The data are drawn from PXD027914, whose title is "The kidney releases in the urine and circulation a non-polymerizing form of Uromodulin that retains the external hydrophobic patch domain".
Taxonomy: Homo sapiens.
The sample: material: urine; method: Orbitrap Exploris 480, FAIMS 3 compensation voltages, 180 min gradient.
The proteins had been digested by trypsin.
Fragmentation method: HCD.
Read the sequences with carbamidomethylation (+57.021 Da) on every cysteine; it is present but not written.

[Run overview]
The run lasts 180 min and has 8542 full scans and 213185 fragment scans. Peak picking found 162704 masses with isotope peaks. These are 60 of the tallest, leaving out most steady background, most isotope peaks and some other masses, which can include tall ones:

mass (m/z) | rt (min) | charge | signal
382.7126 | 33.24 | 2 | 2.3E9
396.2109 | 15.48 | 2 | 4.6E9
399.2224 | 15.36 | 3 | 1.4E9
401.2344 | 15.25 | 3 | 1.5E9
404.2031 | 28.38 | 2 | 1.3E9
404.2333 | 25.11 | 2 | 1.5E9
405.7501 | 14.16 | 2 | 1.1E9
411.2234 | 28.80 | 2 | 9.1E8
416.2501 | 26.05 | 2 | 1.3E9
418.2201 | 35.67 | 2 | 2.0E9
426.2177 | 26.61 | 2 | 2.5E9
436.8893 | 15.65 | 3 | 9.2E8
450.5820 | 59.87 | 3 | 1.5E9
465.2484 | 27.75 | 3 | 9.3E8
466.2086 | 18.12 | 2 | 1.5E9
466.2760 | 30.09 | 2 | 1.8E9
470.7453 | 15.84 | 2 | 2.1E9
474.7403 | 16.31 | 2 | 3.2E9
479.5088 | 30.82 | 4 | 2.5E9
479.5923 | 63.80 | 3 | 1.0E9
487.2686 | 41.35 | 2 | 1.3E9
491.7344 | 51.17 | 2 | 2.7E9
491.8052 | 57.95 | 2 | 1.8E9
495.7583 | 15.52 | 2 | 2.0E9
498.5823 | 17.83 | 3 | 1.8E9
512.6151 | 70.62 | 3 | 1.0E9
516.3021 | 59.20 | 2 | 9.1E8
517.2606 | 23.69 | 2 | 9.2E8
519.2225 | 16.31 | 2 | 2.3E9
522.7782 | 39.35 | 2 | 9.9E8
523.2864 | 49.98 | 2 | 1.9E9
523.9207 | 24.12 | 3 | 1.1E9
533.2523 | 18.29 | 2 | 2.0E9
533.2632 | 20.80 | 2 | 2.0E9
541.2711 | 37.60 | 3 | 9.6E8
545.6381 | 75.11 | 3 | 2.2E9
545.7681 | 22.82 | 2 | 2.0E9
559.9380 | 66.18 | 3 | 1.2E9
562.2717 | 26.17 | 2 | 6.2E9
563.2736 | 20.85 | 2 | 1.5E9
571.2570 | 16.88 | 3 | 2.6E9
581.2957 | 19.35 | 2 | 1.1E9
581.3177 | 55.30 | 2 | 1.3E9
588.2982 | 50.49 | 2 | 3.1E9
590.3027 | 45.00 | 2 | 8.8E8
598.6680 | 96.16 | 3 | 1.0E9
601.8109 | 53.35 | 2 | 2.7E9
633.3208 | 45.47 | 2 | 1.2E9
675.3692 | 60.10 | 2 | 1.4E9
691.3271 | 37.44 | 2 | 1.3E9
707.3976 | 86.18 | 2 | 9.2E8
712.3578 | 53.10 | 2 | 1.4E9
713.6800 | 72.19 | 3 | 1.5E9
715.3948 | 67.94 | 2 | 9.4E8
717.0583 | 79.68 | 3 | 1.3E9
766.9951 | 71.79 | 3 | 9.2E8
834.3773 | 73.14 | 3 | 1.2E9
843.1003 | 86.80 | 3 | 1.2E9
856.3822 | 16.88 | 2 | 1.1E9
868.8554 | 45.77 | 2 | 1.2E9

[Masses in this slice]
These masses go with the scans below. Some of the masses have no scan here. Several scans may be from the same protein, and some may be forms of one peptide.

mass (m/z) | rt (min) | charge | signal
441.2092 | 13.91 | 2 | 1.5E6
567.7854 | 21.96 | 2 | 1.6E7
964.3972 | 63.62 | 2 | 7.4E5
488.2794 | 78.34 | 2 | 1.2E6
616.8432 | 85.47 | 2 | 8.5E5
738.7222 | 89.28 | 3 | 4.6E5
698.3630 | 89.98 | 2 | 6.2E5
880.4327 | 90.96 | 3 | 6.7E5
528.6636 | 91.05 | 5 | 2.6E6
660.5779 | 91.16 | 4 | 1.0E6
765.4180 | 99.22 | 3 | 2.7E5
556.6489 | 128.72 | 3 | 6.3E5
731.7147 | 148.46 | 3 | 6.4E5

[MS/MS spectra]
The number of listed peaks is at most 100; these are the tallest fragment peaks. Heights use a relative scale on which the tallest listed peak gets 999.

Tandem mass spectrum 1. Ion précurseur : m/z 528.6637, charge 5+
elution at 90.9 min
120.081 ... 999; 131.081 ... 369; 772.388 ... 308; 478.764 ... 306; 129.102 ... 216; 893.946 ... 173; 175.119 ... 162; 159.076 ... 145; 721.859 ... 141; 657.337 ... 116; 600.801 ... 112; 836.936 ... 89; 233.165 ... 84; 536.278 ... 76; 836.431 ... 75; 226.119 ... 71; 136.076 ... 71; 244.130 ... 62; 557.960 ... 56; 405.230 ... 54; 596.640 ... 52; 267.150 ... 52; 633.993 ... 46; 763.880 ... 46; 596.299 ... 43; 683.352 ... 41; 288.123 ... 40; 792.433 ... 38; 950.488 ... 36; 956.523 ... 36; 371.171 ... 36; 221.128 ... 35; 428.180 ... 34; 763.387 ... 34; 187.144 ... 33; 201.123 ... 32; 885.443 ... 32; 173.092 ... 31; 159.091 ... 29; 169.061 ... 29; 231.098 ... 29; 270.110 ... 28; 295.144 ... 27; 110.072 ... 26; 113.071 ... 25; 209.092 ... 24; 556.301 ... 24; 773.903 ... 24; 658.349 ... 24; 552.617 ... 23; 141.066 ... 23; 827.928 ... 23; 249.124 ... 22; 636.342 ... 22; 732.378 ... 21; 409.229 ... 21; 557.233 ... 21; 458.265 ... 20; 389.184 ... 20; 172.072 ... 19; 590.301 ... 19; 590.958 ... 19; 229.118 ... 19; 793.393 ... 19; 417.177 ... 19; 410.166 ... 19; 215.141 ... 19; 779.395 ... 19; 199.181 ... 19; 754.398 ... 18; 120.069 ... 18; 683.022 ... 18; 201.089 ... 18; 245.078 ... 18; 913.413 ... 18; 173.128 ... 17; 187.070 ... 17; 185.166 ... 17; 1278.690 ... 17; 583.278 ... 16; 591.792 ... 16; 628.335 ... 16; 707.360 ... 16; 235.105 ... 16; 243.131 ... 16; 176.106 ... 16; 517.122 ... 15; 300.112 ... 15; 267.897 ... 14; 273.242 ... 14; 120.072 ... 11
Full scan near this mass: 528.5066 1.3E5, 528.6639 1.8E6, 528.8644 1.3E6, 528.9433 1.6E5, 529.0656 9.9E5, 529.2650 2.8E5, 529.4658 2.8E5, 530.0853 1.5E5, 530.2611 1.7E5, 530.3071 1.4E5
Assigned peaks:
| m/z | ion |
|---|---|
| 175.12 | y1 +R |
| 409.23 | y3 +PH |
| 556.30 | y4 +F |
| 405.23 | y6++ +PR |
| 956.52 | y7 +F |
| 478.76 | y7++ |
| 536.28 | y8++ +D |
| 600.80 | y9++ +E |
| 657.34 | y10++ +I |
| 721.86 | y11++ +E |
| 772.39 | y12++ +T |
| 836.43 | y13++ +K |
| 557.96 | y13+++ |
| 893.95 | y14++ +N[+0.9840] |
| 596.30 | y14+++ |
| 950.49 | y15++ +I |
| 633.99 | y15+++ |
| 683.02 | y16+++ +F |
| 159.08 | b2 +SA |
| 288.12 | b3 +E |
| 792.43 | y6-NH3 |
| 591.79 | y9-H2O++ |
| 763.39 | y12-H2O++ |
| 763.88 | y12-NH3++ |
| 827.93 | y13-NH3++ |
| 885.44 | y14-NH3++ |
| 141.07 | b2-H2O |
| 270.11 | b3-H2O |
| 428.18 | b5-H2O |
| 131.08 | a2 |
| 169.06 | internal-EG-H2O |
| 173.09 | internal-AE-CO |
| 187.07 | internal-EG |
| 201.09 | internal-AE |
| 201.12 | internal-IN[+0.9840]-CO |
| 221.13 | internal-TF-CO |
| 229.12 | internal-IN[+0.9840] |
| 231.10 | internal-TE |
| 244.13 | internal-N[+0.9840]K |
| 245.08 | internal-ED |
| 249.12 | internal-TF |
| 267.15 | internal-FF-CO |
| 295.14 | internal-FF |
| 110.07 | imm(H) |
| 120.08 | imm(F) |
| 683.35 | y16+++ isotope |
| 836.94 | y13++ isotope |
Sequence: SAEGTFFIN[+0.9840]KTEIEDFPRFPHR
Confidence in the match: confident
Runners-up: none

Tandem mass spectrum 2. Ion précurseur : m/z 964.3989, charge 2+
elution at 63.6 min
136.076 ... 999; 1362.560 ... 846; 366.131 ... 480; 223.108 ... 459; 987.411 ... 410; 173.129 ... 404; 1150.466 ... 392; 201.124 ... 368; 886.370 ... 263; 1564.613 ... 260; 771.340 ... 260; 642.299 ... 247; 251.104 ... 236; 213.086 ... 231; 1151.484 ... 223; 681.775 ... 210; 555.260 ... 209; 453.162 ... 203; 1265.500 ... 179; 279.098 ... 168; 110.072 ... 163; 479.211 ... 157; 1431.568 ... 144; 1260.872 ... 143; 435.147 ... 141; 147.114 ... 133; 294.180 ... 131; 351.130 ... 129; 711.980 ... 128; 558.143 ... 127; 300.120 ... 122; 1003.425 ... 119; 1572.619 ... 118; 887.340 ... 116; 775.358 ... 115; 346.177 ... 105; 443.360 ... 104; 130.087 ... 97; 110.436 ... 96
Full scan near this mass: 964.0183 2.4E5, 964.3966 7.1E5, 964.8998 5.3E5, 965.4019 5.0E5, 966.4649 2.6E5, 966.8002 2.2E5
Assigned peaks:
| m/z | ion |
|---|---|
| 147.11 | y1 +K |
| 294.18 | y2 +F |
| 555.26 | y4 +CT |
| 642.30 | y5 +S |
| 771.34 | y6 +E |
| 886.37 | y7 +D |
| 987.41 | y8 +T |
| 1150.47 | y9 +Y |
| 1265.50 | y10 +D |
| 1362.56 | y11 +P |
| 681.78 | y11++ |
| 1564.61 | y13 +DS |
| 201.12 | b2 +IS |
| 479.21 | b4 +YD |
| 130.09 | y1-NH3 |
| 1431.57 | y12-H2O |
| 346.18 | b3-H2O |
| 173.13 | a2 |
| 213.09 | internal-PD |
| 223.11 | internal-SY-CO |
| 251.10 | internal-SY |
| 279.10 | internal-YD |
| 300.12 | internal-DSP |
| 366.13 | internal-SYD |
| 453.16 | internal-SYDS |
| 136.08 | imm(Y) |
Sequence: ISYDSPDYTDESCTFK
Confidence in the match: confident
Runners-up: none

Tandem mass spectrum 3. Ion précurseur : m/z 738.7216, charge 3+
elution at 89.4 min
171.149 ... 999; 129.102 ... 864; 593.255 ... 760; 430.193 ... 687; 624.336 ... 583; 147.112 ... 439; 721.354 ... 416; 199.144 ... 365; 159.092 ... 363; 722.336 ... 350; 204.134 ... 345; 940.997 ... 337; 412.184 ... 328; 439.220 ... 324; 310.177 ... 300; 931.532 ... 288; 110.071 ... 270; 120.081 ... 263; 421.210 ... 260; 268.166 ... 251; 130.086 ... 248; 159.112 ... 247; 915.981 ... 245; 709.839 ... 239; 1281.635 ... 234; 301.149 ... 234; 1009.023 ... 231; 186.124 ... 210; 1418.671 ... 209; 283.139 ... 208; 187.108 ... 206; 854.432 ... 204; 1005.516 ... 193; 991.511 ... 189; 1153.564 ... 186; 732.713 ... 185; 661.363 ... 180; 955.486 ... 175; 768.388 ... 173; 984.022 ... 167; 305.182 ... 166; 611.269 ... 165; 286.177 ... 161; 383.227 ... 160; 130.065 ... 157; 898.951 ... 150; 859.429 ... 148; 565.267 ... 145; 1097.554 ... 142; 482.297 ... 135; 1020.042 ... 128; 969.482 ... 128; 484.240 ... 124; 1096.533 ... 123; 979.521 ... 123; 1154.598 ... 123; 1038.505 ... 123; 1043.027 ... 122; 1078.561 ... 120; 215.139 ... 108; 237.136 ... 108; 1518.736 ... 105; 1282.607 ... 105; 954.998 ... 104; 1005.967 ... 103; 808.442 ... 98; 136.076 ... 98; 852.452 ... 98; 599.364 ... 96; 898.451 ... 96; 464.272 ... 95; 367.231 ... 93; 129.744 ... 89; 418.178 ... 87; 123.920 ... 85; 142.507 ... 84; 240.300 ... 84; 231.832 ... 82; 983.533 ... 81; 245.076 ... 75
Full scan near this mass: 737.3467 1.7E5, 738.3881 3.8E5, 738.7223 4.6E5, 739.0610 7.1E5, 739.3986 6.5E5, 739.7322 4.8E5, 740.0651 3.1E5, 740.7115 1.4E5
Assigned peaks:
| m/z | ion |
|---|---|
| 147.11 | y1 +K |
| 204.13 | y2 +G |
| 305.18 | y3 +T |
| 931.53 | y8 |
| 661.36 | b5 |
| 808.44 | b6 +F |
| 1096.53 | b10 |
| 1282.61 | b11 +W |
| 768.39 | b13++ +PR |
| 898.45 | b15++ +PY |
| 955.00 | b16++ +L |
| 1005.52 | b17++ +T |
| 129.10 | y1-H2O |
| 130.09 | y1-NH3 |
| 186.12 | y2-H2O |
| 187.11 | y2-NH3 |
| 418.18 | b3-NH3 |
| 991.51 | b9-H2O |
| 1518.74 | b13-NH3 |
| 732.71 | parent-NH3+++ |
| 120.08 | imm(F) |
| 136.08 | imm(Y) |
| 159.09 | imm(W) |
| 898.95 | b15++ isotope |
Sequence: YRDLLFGSGSWPRPYLTGK selected as M+1
Confidence in the match: confident
Runners-up: none

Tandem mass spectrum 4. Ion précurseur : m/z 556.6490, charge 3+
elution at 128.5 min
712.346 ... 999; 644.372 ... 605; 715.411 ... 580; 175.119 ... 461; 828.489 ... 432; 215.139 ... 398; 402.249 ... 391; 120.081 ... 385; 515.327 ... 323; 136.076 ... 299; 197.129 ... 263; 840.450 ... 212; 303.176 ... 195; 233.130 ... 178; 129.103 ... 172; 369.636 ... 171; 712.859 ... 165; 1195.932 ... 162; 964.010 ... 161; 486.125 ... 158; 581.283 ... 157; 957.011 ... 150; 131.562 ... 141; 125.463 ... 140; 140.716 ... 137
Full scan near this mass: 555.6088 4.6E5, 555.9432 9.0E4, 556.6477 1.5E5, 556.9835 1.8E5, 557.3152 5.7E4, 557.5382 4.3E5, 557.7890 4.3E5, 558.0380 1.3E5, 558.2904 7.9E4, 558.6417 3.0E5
Assigned peaks:
| m/z | ion |
|---|---|
| 175.12 | y1 +R |
| 303.18 | y2 +Q |
| 402.25 | y3 +V |
| 515.33 | y4 +L |
| 644.37 | y5 +E |
| 715.41 | y6 +A |
| 828.49 | y7 +L |
| 840.45 | b8 |
| 581.28 | b6-NH3 |
Sequence: IAQDLGLELAELVQR
Confidence in the match: confident
Runners-up: none

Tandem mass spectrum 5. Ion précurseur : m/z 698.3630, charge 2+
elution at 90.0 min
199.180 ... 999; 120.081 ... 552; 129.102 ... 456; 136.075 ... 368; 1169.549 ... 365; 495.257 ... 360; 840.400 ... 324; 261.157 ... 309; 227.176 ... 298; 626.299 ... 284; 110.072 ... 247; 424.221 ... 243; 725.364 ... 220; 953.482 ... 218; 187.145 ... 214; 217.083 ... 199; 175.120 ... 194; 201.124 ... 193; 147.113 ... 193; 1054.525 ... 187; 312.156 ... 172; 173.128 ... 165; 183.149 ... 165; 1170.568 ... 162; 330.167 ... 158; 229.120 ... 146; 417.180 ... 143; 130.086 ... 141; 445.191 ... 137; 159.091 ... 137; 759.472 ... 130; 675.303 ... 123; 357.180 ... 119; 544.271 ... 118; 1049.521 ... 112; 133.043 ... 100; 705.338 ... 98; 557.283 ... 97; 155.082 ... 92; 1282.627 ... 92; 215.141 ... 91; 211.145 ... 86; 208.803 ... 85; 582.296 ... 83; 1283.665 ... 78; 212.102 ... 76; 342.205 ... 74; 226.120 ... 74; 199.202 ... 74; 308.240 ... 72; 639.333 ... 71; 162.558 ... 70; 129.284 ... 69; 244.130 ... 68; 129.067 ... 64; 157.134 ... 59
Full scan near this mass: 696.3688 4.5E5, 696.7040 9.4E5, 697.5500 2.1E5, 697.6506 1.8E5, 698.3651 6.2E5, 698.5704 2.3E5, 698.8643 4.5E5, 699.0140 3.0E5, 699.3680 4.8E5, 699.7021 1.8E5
Assigned peaks:
| m/z | ion |
|---|---|
| 147.11 | y1 +K |
| 261.16 | y2 +N |
| 424.22 | y3 +Y |
| 495.26 | y4 +A |
| 626.30 | y5 +M |
| 725.36 | y6 +V |
| 840.40 | y7 +D |
| 953.48 | y8 +L |
| 1054.53 | y9 +T |
| 1169.55 | y10 +D |
| 1282.63 | y11 +L |
| 227.18 | b2 +IL |
| 342.21 | b3 +D |
| 129.10 | y1-H2O |
| 130.09 | y1-NH3 |
| 244.13 | y2-NH3 |
| 199.18 | a2 |
| 187.15 | internal-TL-CO |
| 201.12 | internal-LD-CO |
| 215.14 | internal-TL |
| 217.08 | internal-DT |
| 229.12 | internal-LD |
| 312.16 | internal-LDT-H2O |
| 330.17 | internal-LDT |
| 417.18 | internal-DVMA |
| 445.19 | internal-DTLD |
| 136.08 | imm(Y) |
Sequence: ILDTLDVMAYNK
Confidence in the match: confident
Runners-up: none

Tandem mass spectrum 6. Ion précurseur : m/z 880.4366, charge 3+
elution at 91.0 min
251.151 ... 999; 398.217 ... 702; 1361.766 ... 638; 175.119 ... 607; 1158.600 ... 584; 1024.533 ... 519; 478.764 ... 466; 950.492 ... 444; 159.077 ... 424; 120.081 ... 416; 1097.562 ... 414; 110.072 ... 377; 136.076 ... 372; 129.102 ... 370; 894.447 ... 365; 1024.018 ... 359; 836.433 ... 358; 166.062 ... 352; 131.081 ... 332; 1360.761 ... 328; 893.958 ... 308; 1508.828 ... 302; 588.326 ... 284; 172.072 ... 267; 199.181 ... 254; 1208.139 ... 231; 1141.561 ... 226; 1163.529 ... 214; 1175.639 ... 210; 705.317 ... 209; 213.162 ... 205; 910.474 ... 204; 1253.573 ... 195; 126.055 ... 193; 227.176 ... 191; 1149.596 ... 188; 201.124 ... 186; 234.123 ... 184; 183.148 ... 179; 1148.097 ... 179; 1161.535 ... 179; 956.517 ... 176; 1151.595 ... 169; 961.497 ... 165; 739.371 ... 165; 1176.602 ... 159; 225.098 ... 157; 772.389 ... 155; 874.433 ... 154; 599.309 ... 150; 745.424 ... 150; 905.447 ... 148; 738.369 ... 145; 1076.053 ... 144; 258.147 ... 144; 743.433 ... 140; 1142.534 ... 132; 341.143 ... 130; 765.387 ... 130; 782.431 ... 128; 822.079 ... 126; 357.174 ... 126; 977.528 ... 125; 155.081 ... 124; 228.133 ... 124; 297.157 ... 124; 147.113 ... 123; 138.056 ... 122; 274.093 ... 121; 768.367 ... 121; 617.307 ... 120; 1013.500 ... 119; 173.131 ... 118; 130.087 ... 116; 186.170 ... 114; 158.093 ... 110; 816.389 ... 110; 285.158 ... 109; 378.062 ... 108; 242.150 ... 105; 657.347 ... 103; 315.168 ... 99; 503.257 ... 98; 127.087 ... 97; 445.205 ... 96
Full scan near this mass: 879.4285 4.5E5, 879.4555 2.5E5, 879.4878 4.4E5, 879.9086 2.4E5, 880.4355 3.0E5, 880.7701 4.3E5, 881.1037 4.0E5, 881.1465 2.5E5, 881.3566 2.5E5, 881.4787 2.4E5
The same neutral mass as scan 1, at another charge and at about the same time. The peaks in common include that scan's y1, y7, y7++, y10++, y12++, y13++, y14++ and y15++.
Assigned peaks:
| m/z | ion |
|---|---|
| 175.12 | y1 +R |
| 956.52 | y7 |
| 478.76 | y7++ |
| 657.35 | y10++ +IED |
| 772.39 | y12++ +TE |
| 836.43 | y13++ +K |
| 893.96 | y14++ +N[+0.9840] |
| 950.49 | y15++ +I |
| 1024.02 | y16++ +F |
| 1097.56 | y17++ +F |
| 1148.10 | y18++ +T |
| 1176.60 | y19++ +G |
| 159.08 | b2 +SA |
| 158.09 | y1-NH3 |
| 131.08 | a2 |
| 874.43 | parent-H2O+++ |
| 110.07 | imm(H) |
| 120.08 | imm(F) |
Sequence: SAEGTFFIN[+0.9840]KTEIEDFPRFPHR
Confidence in the match: confident
Runners-up: none

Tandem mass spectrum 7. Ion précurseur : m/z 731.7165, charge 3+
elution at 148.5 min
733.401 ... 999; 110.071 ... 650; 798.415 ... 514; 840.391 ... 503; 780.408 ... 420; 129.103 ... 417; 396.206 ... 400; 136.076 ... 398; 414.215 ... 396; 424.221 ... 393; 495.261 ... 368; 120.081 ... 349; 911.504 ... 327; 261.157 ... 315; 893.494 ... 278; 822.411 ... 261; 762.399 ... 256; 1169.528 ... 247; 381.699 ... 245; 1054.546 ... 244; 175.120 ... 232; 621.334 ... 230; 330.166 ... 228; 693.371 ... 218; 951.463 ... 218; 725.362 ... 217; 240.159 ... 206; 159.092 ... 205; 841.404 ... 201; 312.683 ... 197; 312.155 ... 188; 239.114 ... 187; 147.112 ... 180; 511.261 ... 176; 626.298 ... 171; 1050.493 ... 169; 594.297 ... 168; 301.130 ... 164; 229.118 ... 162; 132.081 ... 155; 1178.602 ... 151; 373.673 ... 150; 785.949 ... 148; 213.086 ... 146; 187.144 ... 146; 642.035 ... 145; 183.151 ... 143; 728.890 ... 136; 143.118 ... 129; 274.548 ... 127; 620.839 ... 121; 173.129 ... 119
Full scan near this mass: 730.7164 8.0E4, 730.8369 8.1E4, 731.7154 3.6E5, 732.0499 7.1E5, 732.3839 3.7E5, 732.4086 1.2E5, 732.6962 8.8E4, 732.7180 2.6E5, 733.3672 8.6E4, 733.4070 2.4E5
Relative to scan 5, this peptide measures about 797.42 Da heavier. Recurring here: that scan's y1, y2, y3, y4, y5, y6, y7 and y10.
Assigned peaks:
| m/z | ion |
|---|---|
| 147.11 | y1 +K |
| 261.16 | y2 +N |
| 424.22 | y3 +Y |
| 495.26 | y4 +A |
| 626.30 | y5 +M |
| 725.36 | y6 +V |
| 840.39 | y7 +D |
| 1169.53 | y10 +DTL |
| 301.13 | b2 +HY |
| 414.22 | b3 +L |
| 511.26 | b4 +P |
| 312.68 | b5++ +L |
| 798.42 | b7 +SS |
| 911.50 | b8 +I |
| 620.84 | b11++ +LDT |
| 129.10 | y1-H2O |
| 396.21 | b3-H2O |
| 693.37 | b6-H2O |
| 780.41 | b7-H2O |
| 893.49 | b8-H2O |
| 229.12 | internal-LD |
| 312.16 | internal-LDT-H2O |
| 330.17 | internal-LDT |
| 110.07 | imm(H) |
| 136.08 | imm(Y) |
Sequence: HYLPLSSILDTLDVMAYNK
Confidence in the match: confident
Runners-up: none

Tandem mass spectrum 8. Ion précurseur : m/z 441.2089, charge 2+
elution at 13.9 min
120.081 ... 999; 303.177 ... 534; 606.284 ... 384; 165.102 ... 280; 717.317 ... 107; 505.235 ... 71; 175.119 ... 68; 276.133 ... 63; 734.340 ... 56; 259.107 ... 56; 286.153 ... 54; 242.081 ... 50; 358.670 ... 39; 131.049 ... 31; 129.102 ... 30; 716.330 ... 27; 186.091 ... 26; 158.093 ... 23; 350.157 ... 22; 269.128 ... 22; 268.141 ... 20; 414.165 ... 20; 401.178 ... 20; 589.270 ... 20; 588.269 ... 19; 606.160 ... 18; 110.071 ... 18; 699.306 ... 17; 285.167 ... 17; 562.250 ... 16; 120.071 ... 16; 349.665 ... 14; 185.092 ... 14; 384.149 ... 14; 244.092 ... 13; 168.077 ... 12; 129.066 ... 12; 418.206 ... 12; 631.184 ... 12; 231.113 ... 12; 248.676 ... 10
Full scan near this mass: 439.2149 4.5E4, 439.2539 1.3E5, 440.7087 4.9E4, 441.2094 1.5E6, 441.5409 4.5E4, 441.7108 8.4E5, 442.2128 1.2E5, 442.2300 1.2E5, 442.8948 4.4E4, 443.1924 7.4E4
Assigned peaks:
| m/z | ion |
|---|---|
| 175.12 | y1 +R |
| 303.18 | y2 +Q |
| 418.21 | y3 +D |
| 505.24 | y4 +S |
| 606.28 | y5 +T |
| 734.34 | y6 +Q |
| 276.13 | b2 +FQ |
| 158.09 | y1-NH3 |
| 285.17 | y2-H2O |
| 286.15 | y2-NH3 |
| 401.18 | y3-NH3 |
| 588.27 | y5-H2O |
| 716.33 | y6-H2O |
| 717.32 | y6-NH3 |
| 358.67 | y6-H2O++ |
| 259.11 | b2-NH3 |
| 244.09 | internal-DQ |
| 120.08 | imm(F) |
Sequence: FQTSDQR
Confidence in the match: confident
Runners-up: none

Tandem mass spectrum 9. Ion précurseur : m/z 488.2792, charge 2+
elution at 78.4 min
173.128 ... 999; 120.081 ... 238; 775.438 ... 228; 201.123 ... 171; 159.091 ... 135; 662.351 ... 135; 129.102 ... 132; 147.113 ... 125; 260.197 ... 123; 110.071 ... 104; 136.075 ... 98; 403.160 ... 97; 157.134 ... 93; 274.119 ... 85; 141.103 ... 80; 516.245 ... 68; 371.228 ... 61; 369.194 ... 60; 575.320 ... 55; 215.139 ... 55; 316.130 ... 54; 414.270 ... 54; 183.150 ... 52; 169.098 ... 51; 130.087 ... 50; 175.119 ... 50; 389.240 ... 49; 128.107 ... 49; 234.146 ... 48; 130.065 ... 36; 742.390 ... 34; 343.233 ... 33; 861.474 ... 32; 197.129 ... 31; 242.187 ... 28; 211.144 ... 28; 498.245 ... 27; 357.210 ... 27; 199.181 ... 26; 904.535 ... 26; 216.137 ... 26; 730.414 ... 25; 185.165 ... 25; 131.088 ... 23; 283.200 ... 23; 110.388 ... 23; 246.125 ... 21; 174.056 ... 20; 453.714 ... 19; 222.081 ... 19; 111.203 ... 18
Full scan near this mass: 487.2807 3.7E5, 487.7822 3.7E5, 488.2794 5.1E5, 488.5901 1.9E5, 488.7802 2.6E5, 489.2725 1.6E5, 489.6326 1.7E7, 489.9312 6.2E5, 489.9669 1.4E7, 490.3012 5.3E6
Assigned peaks:
| m/z | ion |
|---|---|
| 147.11 | y1 +K |
| 260.20 | y2 +L |
| 389.24 | y3 +E |
| 575.32 | y4 +W |
| 662.35 | y5 +S |
| 775.44 | y6 +L |
| 201.12 | b2 +SI |
| 129.10 | y1-H2O |
| 130.09 | y1-NH3 |
| 242.19 | y2-H2O |
| 371.23 | y3-H2O |
| 173.13 | a2 |
| 246.13 | internal-SW-CO |
| 274.12 | internal-SW |
| 316.13 | internal-WE |
| 403.16 | internal-SWE |
| 516.25 | internal-LSWE |
| 159.09 | imm(W) |
Sequence: SILSWELK
Confidence in the match: fairly confident
Runners-up: none

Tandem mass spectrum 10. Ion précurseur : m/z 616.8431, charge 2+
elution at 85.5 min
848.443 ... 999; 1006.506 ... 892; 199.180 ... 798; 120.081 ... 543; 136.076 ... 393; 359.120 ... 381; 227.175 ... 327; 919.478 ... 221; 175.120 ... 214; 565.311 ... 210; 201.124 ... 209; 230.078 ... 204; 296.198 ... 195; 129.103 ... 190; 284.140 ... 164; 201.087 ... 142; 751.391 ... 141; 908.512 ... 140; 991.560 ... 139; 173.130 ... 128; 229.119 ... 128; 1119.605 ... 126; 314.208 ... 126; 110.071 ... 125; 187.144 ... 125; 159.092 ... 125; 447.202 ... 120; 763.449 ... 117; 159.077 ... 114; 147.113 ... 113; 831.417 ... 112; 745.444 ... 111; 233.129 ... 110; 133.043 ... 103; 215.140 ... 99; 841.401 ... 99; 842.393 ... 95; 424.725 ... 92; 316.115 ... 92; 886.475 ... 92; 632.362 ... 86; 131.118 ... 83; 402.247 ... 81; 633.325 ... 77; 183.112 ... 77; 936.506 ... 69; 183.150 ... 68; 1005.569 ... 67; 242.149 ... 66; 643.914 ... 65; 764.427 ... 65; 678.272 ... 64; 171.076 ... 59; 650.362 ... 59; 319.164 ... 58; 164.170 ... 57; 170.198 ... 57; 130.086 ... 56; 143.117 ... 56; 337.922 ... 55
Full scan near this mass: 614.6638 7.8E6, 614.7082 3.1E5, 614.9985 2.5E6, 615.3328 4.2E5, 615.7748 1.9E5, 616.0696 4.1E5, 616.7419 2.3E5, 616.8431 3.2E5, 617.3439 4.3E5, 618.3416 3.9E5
Assigned peaks:
| m/z | ion |
|---|---|
| 175.12 | y1 +R |
| 402.25 | y3 +LN |
| 565.31 | y4 +Y |
| 751.39 | y5 +W |
| 848.44 | y6 +P |
| 424.73 | y6++ |
| 919.48 | y7 +A |
| 1006.51 | y8 +S |
| 1119.61 | y9 +L |
| 227.18 | b2 +LL |
| 314.21 | b3 +S |
| 831.42 | y6-NH3 |
| 296.20 | b3-H2O |
| 650.36 | b6-H2O |
| 199.18 | a2 |
| 159.08 | internal-SA |
| 173.13 | internal-LS-CO |
| 183.11 | internal-LS-H2O |
| 201.12 | internal-LS |
| 284.14 | internal-PW |
| 447.20 | internal-PWY |
| 136.08 | imm(Y) |
| 159.09 | imm(W) |
Sequence: LLSAPWYLNR
Confidence in the match: confident
Runners-up: none

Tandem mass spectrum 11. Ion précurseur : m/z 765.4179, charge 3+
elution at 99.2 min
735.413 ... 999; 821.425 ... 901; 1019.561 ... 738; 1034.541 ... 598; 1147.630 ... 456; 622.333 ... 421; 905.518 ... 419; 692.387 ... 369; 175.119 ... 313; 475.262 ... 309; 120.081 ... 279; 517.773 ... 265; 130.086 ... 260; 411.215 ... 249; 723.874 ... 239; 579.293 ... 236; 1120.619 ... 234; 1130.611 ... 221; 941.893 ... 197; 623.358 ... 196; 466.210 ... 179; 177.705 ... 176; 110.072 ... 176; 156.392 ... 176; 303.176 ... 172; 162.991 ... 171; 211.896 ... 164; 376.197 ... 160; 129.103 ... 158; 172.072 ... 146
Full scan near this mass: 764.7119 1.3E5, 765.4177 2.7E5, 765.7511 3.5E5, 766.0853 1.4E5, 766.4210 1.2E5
Assigned peaks:
| m/z | ion |
|---|---|
| 175.12 | y1 +R |
| 376.20 | y3 +NS |
| 475.26 | y4 +V |
| 622.33 | y5 +F |
| 735.41 | y6 +L |
| 905.52 | y8 +GI |
| 1019.56 | y9 +N |
| 466.21 | b4 |
| 579.29 | b5 +L |
| 692.39 | b6 +L |
| 821.43 | b7 +E |
| 411.22 | b7++ |
| 1034.54 | b9 +VN |
| 517.77 | b9++ |
| 1147.63 | b10 +L |
| 723.87 | b13++ +QNG |
| 1130.61 | b10-NH3 |
| 172.07 | internal-NG |
| 110.07 | imm(H) |
| 120.08 | imm(F) |
Sequence: RHGDLLEVNLQNGILFVNSR
Confidence in the match: confident
Runners-up: none

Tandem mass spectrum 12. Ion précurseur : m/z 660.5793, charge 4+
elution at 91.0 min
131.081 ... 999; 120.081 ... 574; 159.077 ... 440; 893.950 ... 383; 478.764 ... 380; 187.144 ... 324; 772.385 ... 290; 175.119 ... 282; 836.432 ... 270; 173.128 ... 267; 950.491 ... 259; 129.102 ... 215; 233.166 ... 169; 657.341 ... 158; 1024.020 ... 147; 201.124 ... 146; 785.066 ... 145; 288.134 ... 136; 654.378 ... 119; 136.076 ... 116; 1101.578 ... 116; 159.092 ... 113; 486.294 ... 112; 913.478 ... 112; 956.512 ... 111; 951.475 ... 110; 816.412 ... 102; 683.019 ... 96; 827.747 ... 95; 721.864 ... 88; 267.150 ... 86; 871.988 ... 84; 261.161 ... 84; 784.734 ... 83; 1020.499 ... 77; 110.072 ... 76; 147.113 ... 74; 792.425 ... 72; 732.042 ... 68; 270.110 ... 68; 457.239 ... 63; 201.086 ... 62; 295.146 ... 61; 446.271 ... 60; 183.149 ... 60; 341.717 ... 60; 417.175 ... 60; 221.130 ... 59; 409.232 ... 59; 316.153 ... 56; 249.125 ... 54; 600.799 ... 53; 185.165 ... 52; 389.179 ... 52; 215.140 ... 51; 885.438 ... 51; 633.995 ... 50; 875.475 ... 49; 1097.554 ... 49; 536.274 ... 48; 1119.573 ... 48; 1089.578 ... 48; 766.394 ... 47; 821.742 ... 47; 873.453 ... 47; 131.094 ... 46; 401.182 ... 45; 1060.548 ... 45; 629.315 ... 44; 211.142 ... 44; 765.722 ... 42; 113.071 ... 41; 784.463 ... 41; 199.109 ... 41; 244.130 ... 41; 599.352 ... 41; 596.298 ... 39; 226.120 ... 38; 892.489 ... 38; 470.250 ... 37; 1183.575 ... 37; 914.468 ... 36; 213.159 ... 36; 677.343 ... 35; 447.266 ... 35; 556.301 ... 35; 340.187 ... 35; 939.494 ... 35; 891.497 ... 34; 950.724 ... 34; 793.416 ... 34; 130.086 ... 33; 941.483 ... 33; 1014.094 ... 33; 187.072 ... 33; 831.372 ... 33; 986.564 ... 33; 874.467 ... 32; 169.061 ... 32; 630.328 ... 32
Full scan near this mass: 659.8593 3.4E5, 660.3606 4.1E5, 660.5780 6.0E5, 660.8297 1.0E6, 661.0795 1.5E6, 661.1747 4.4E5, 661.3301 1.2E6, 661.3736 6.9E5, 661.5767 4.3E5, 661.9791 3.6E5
Same neutral mass as scan 6, at another charge and at about the same time. Recurring here: that scan's y7++, y10++, y12++, y13++, y14++, y15++, y16++ and y17++.
Assigned peaks:
| m/z | ion |
|---|---|
| 175.12 | y1 +R |
| 409.23 | y3 +PH |
| 556.30 | y4 +F |
| 956.51 | y7 +FPR |
| 478.76 | y7++ |
| 536.27 | y8++ +D |
| 600.80 | y9++ +E |
| 657.34 | y10++ +I |
| 721.86 | y11++ +E |
| 772.39 | y12++ +T |
| 836.43 | y13++ +K |
| 893.95 | y14++ +N[+0.9840] |
| 596.30 | y14+++ |
| 950.49 | y15++ +I |
| 634.00 | y15+++ |
| 1024.02 | y16++ +F |
| 683.02 | y16+++ |
| 1097.55 | y17++ +F |
| 732.04 | y17+++ |
| 765.72 | y18+++ +T |
| 784.73 | y19+++ +G |
| 827.75 | y20+++ +E |
| 159.08 | b2 +SA |
| 792.43 | y6-NH3 |
| 939.49 | y7-NH3 |
| 470.25 | y7-NH3++ |
| 1183.58 | y9-NH3 |
| 885.44 | y14-NH3++ |
| 941.48 | y15-H2O++ |
| 270.11 | b3-H2O |
| 131.08 | a2 |
| 169.06 | internal-EG-H2O |
| 187.07 | internal-EG |
| 201.09 | internal-AE |
| 221.13 | internal-TF-CO |
| 233.17 | internal-FI-CO |
| 244.13 | internal-N[+0.9840]K |
| 249.13 | internal-TF |
| 261.16 | internal-FI |
| 267.15 | internal-FF-CO |
| 295.15 | internal-FF |
| 110.07 | imm(H) |
| 120.08 | imm(F) |
| 785.07 | y19+++ isotope |
Sequence: SAEGTFFIN[+0.9840]KTEIEDFPRFPHR
Confidence in the match: confident
Runners-up: none

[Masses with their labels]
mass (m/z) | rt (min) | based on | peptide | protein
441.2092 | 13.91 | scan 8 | FQTSDQR | HEXA
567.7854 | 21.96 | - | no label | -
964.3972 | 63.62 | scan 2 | ISYDSPDYTDESCTFK | IFNAR2
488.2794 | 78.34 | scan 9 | SILSWELK | IFNAR2
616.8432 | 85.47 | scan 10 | LLSAPWYLNR | HEXA
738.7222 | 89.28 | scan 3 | YRDLLFGSGSWPRPYLTGK selected as M+1 | HEXA
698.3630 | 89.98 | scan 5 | ILDTLDVMAYNK | HEXA
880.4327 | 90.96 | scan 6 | SAEGTFFIN[+0.9840]KTEIEDFPRFPHR | HEXA
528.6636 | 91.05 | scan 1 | SAEGTFFIN[+0.9840]KTEIEDFPRFPHR | HEXA
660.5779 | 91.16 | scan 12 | SAEGTFFIN[+0.9840]KTEIEDFPRFPHR | HEXA
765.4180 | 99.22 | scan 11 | RHGDLLEVNLQNGILFVNSR | PCDHA10 (or a close relative)
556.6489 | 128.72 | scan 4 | IAQDLGLELAELVQR | PCDHA10 (or a close relative)
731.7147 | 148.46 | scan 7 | HYLPLSSILDTLDVMAYNK | HEXA

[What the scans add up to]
- Scans 1, 3, 5, 6, 7, 8, 10 and 12: 6 peptides of Beta-hexosaminidase subunit alpha (HEXA, P06865). These scans cover residues 30-36, 68-86, 149-170, 179-197 and 415-424 of its 529 residues.
- Scans 2 and 9: 2 peptides of Interferon alpha/beta receptor 2 (IFNAR2, P48551). These scans cover residues 27-42 and 50-57 of its 515 residues.
- Scans 4 and 11: 2 peptides of Protocadherin alpha-10 (PCDHA10, Q9Y5I2). These scans cover residues 47-61 and 69-88 of its 948 residues. Each could also come from a close relative.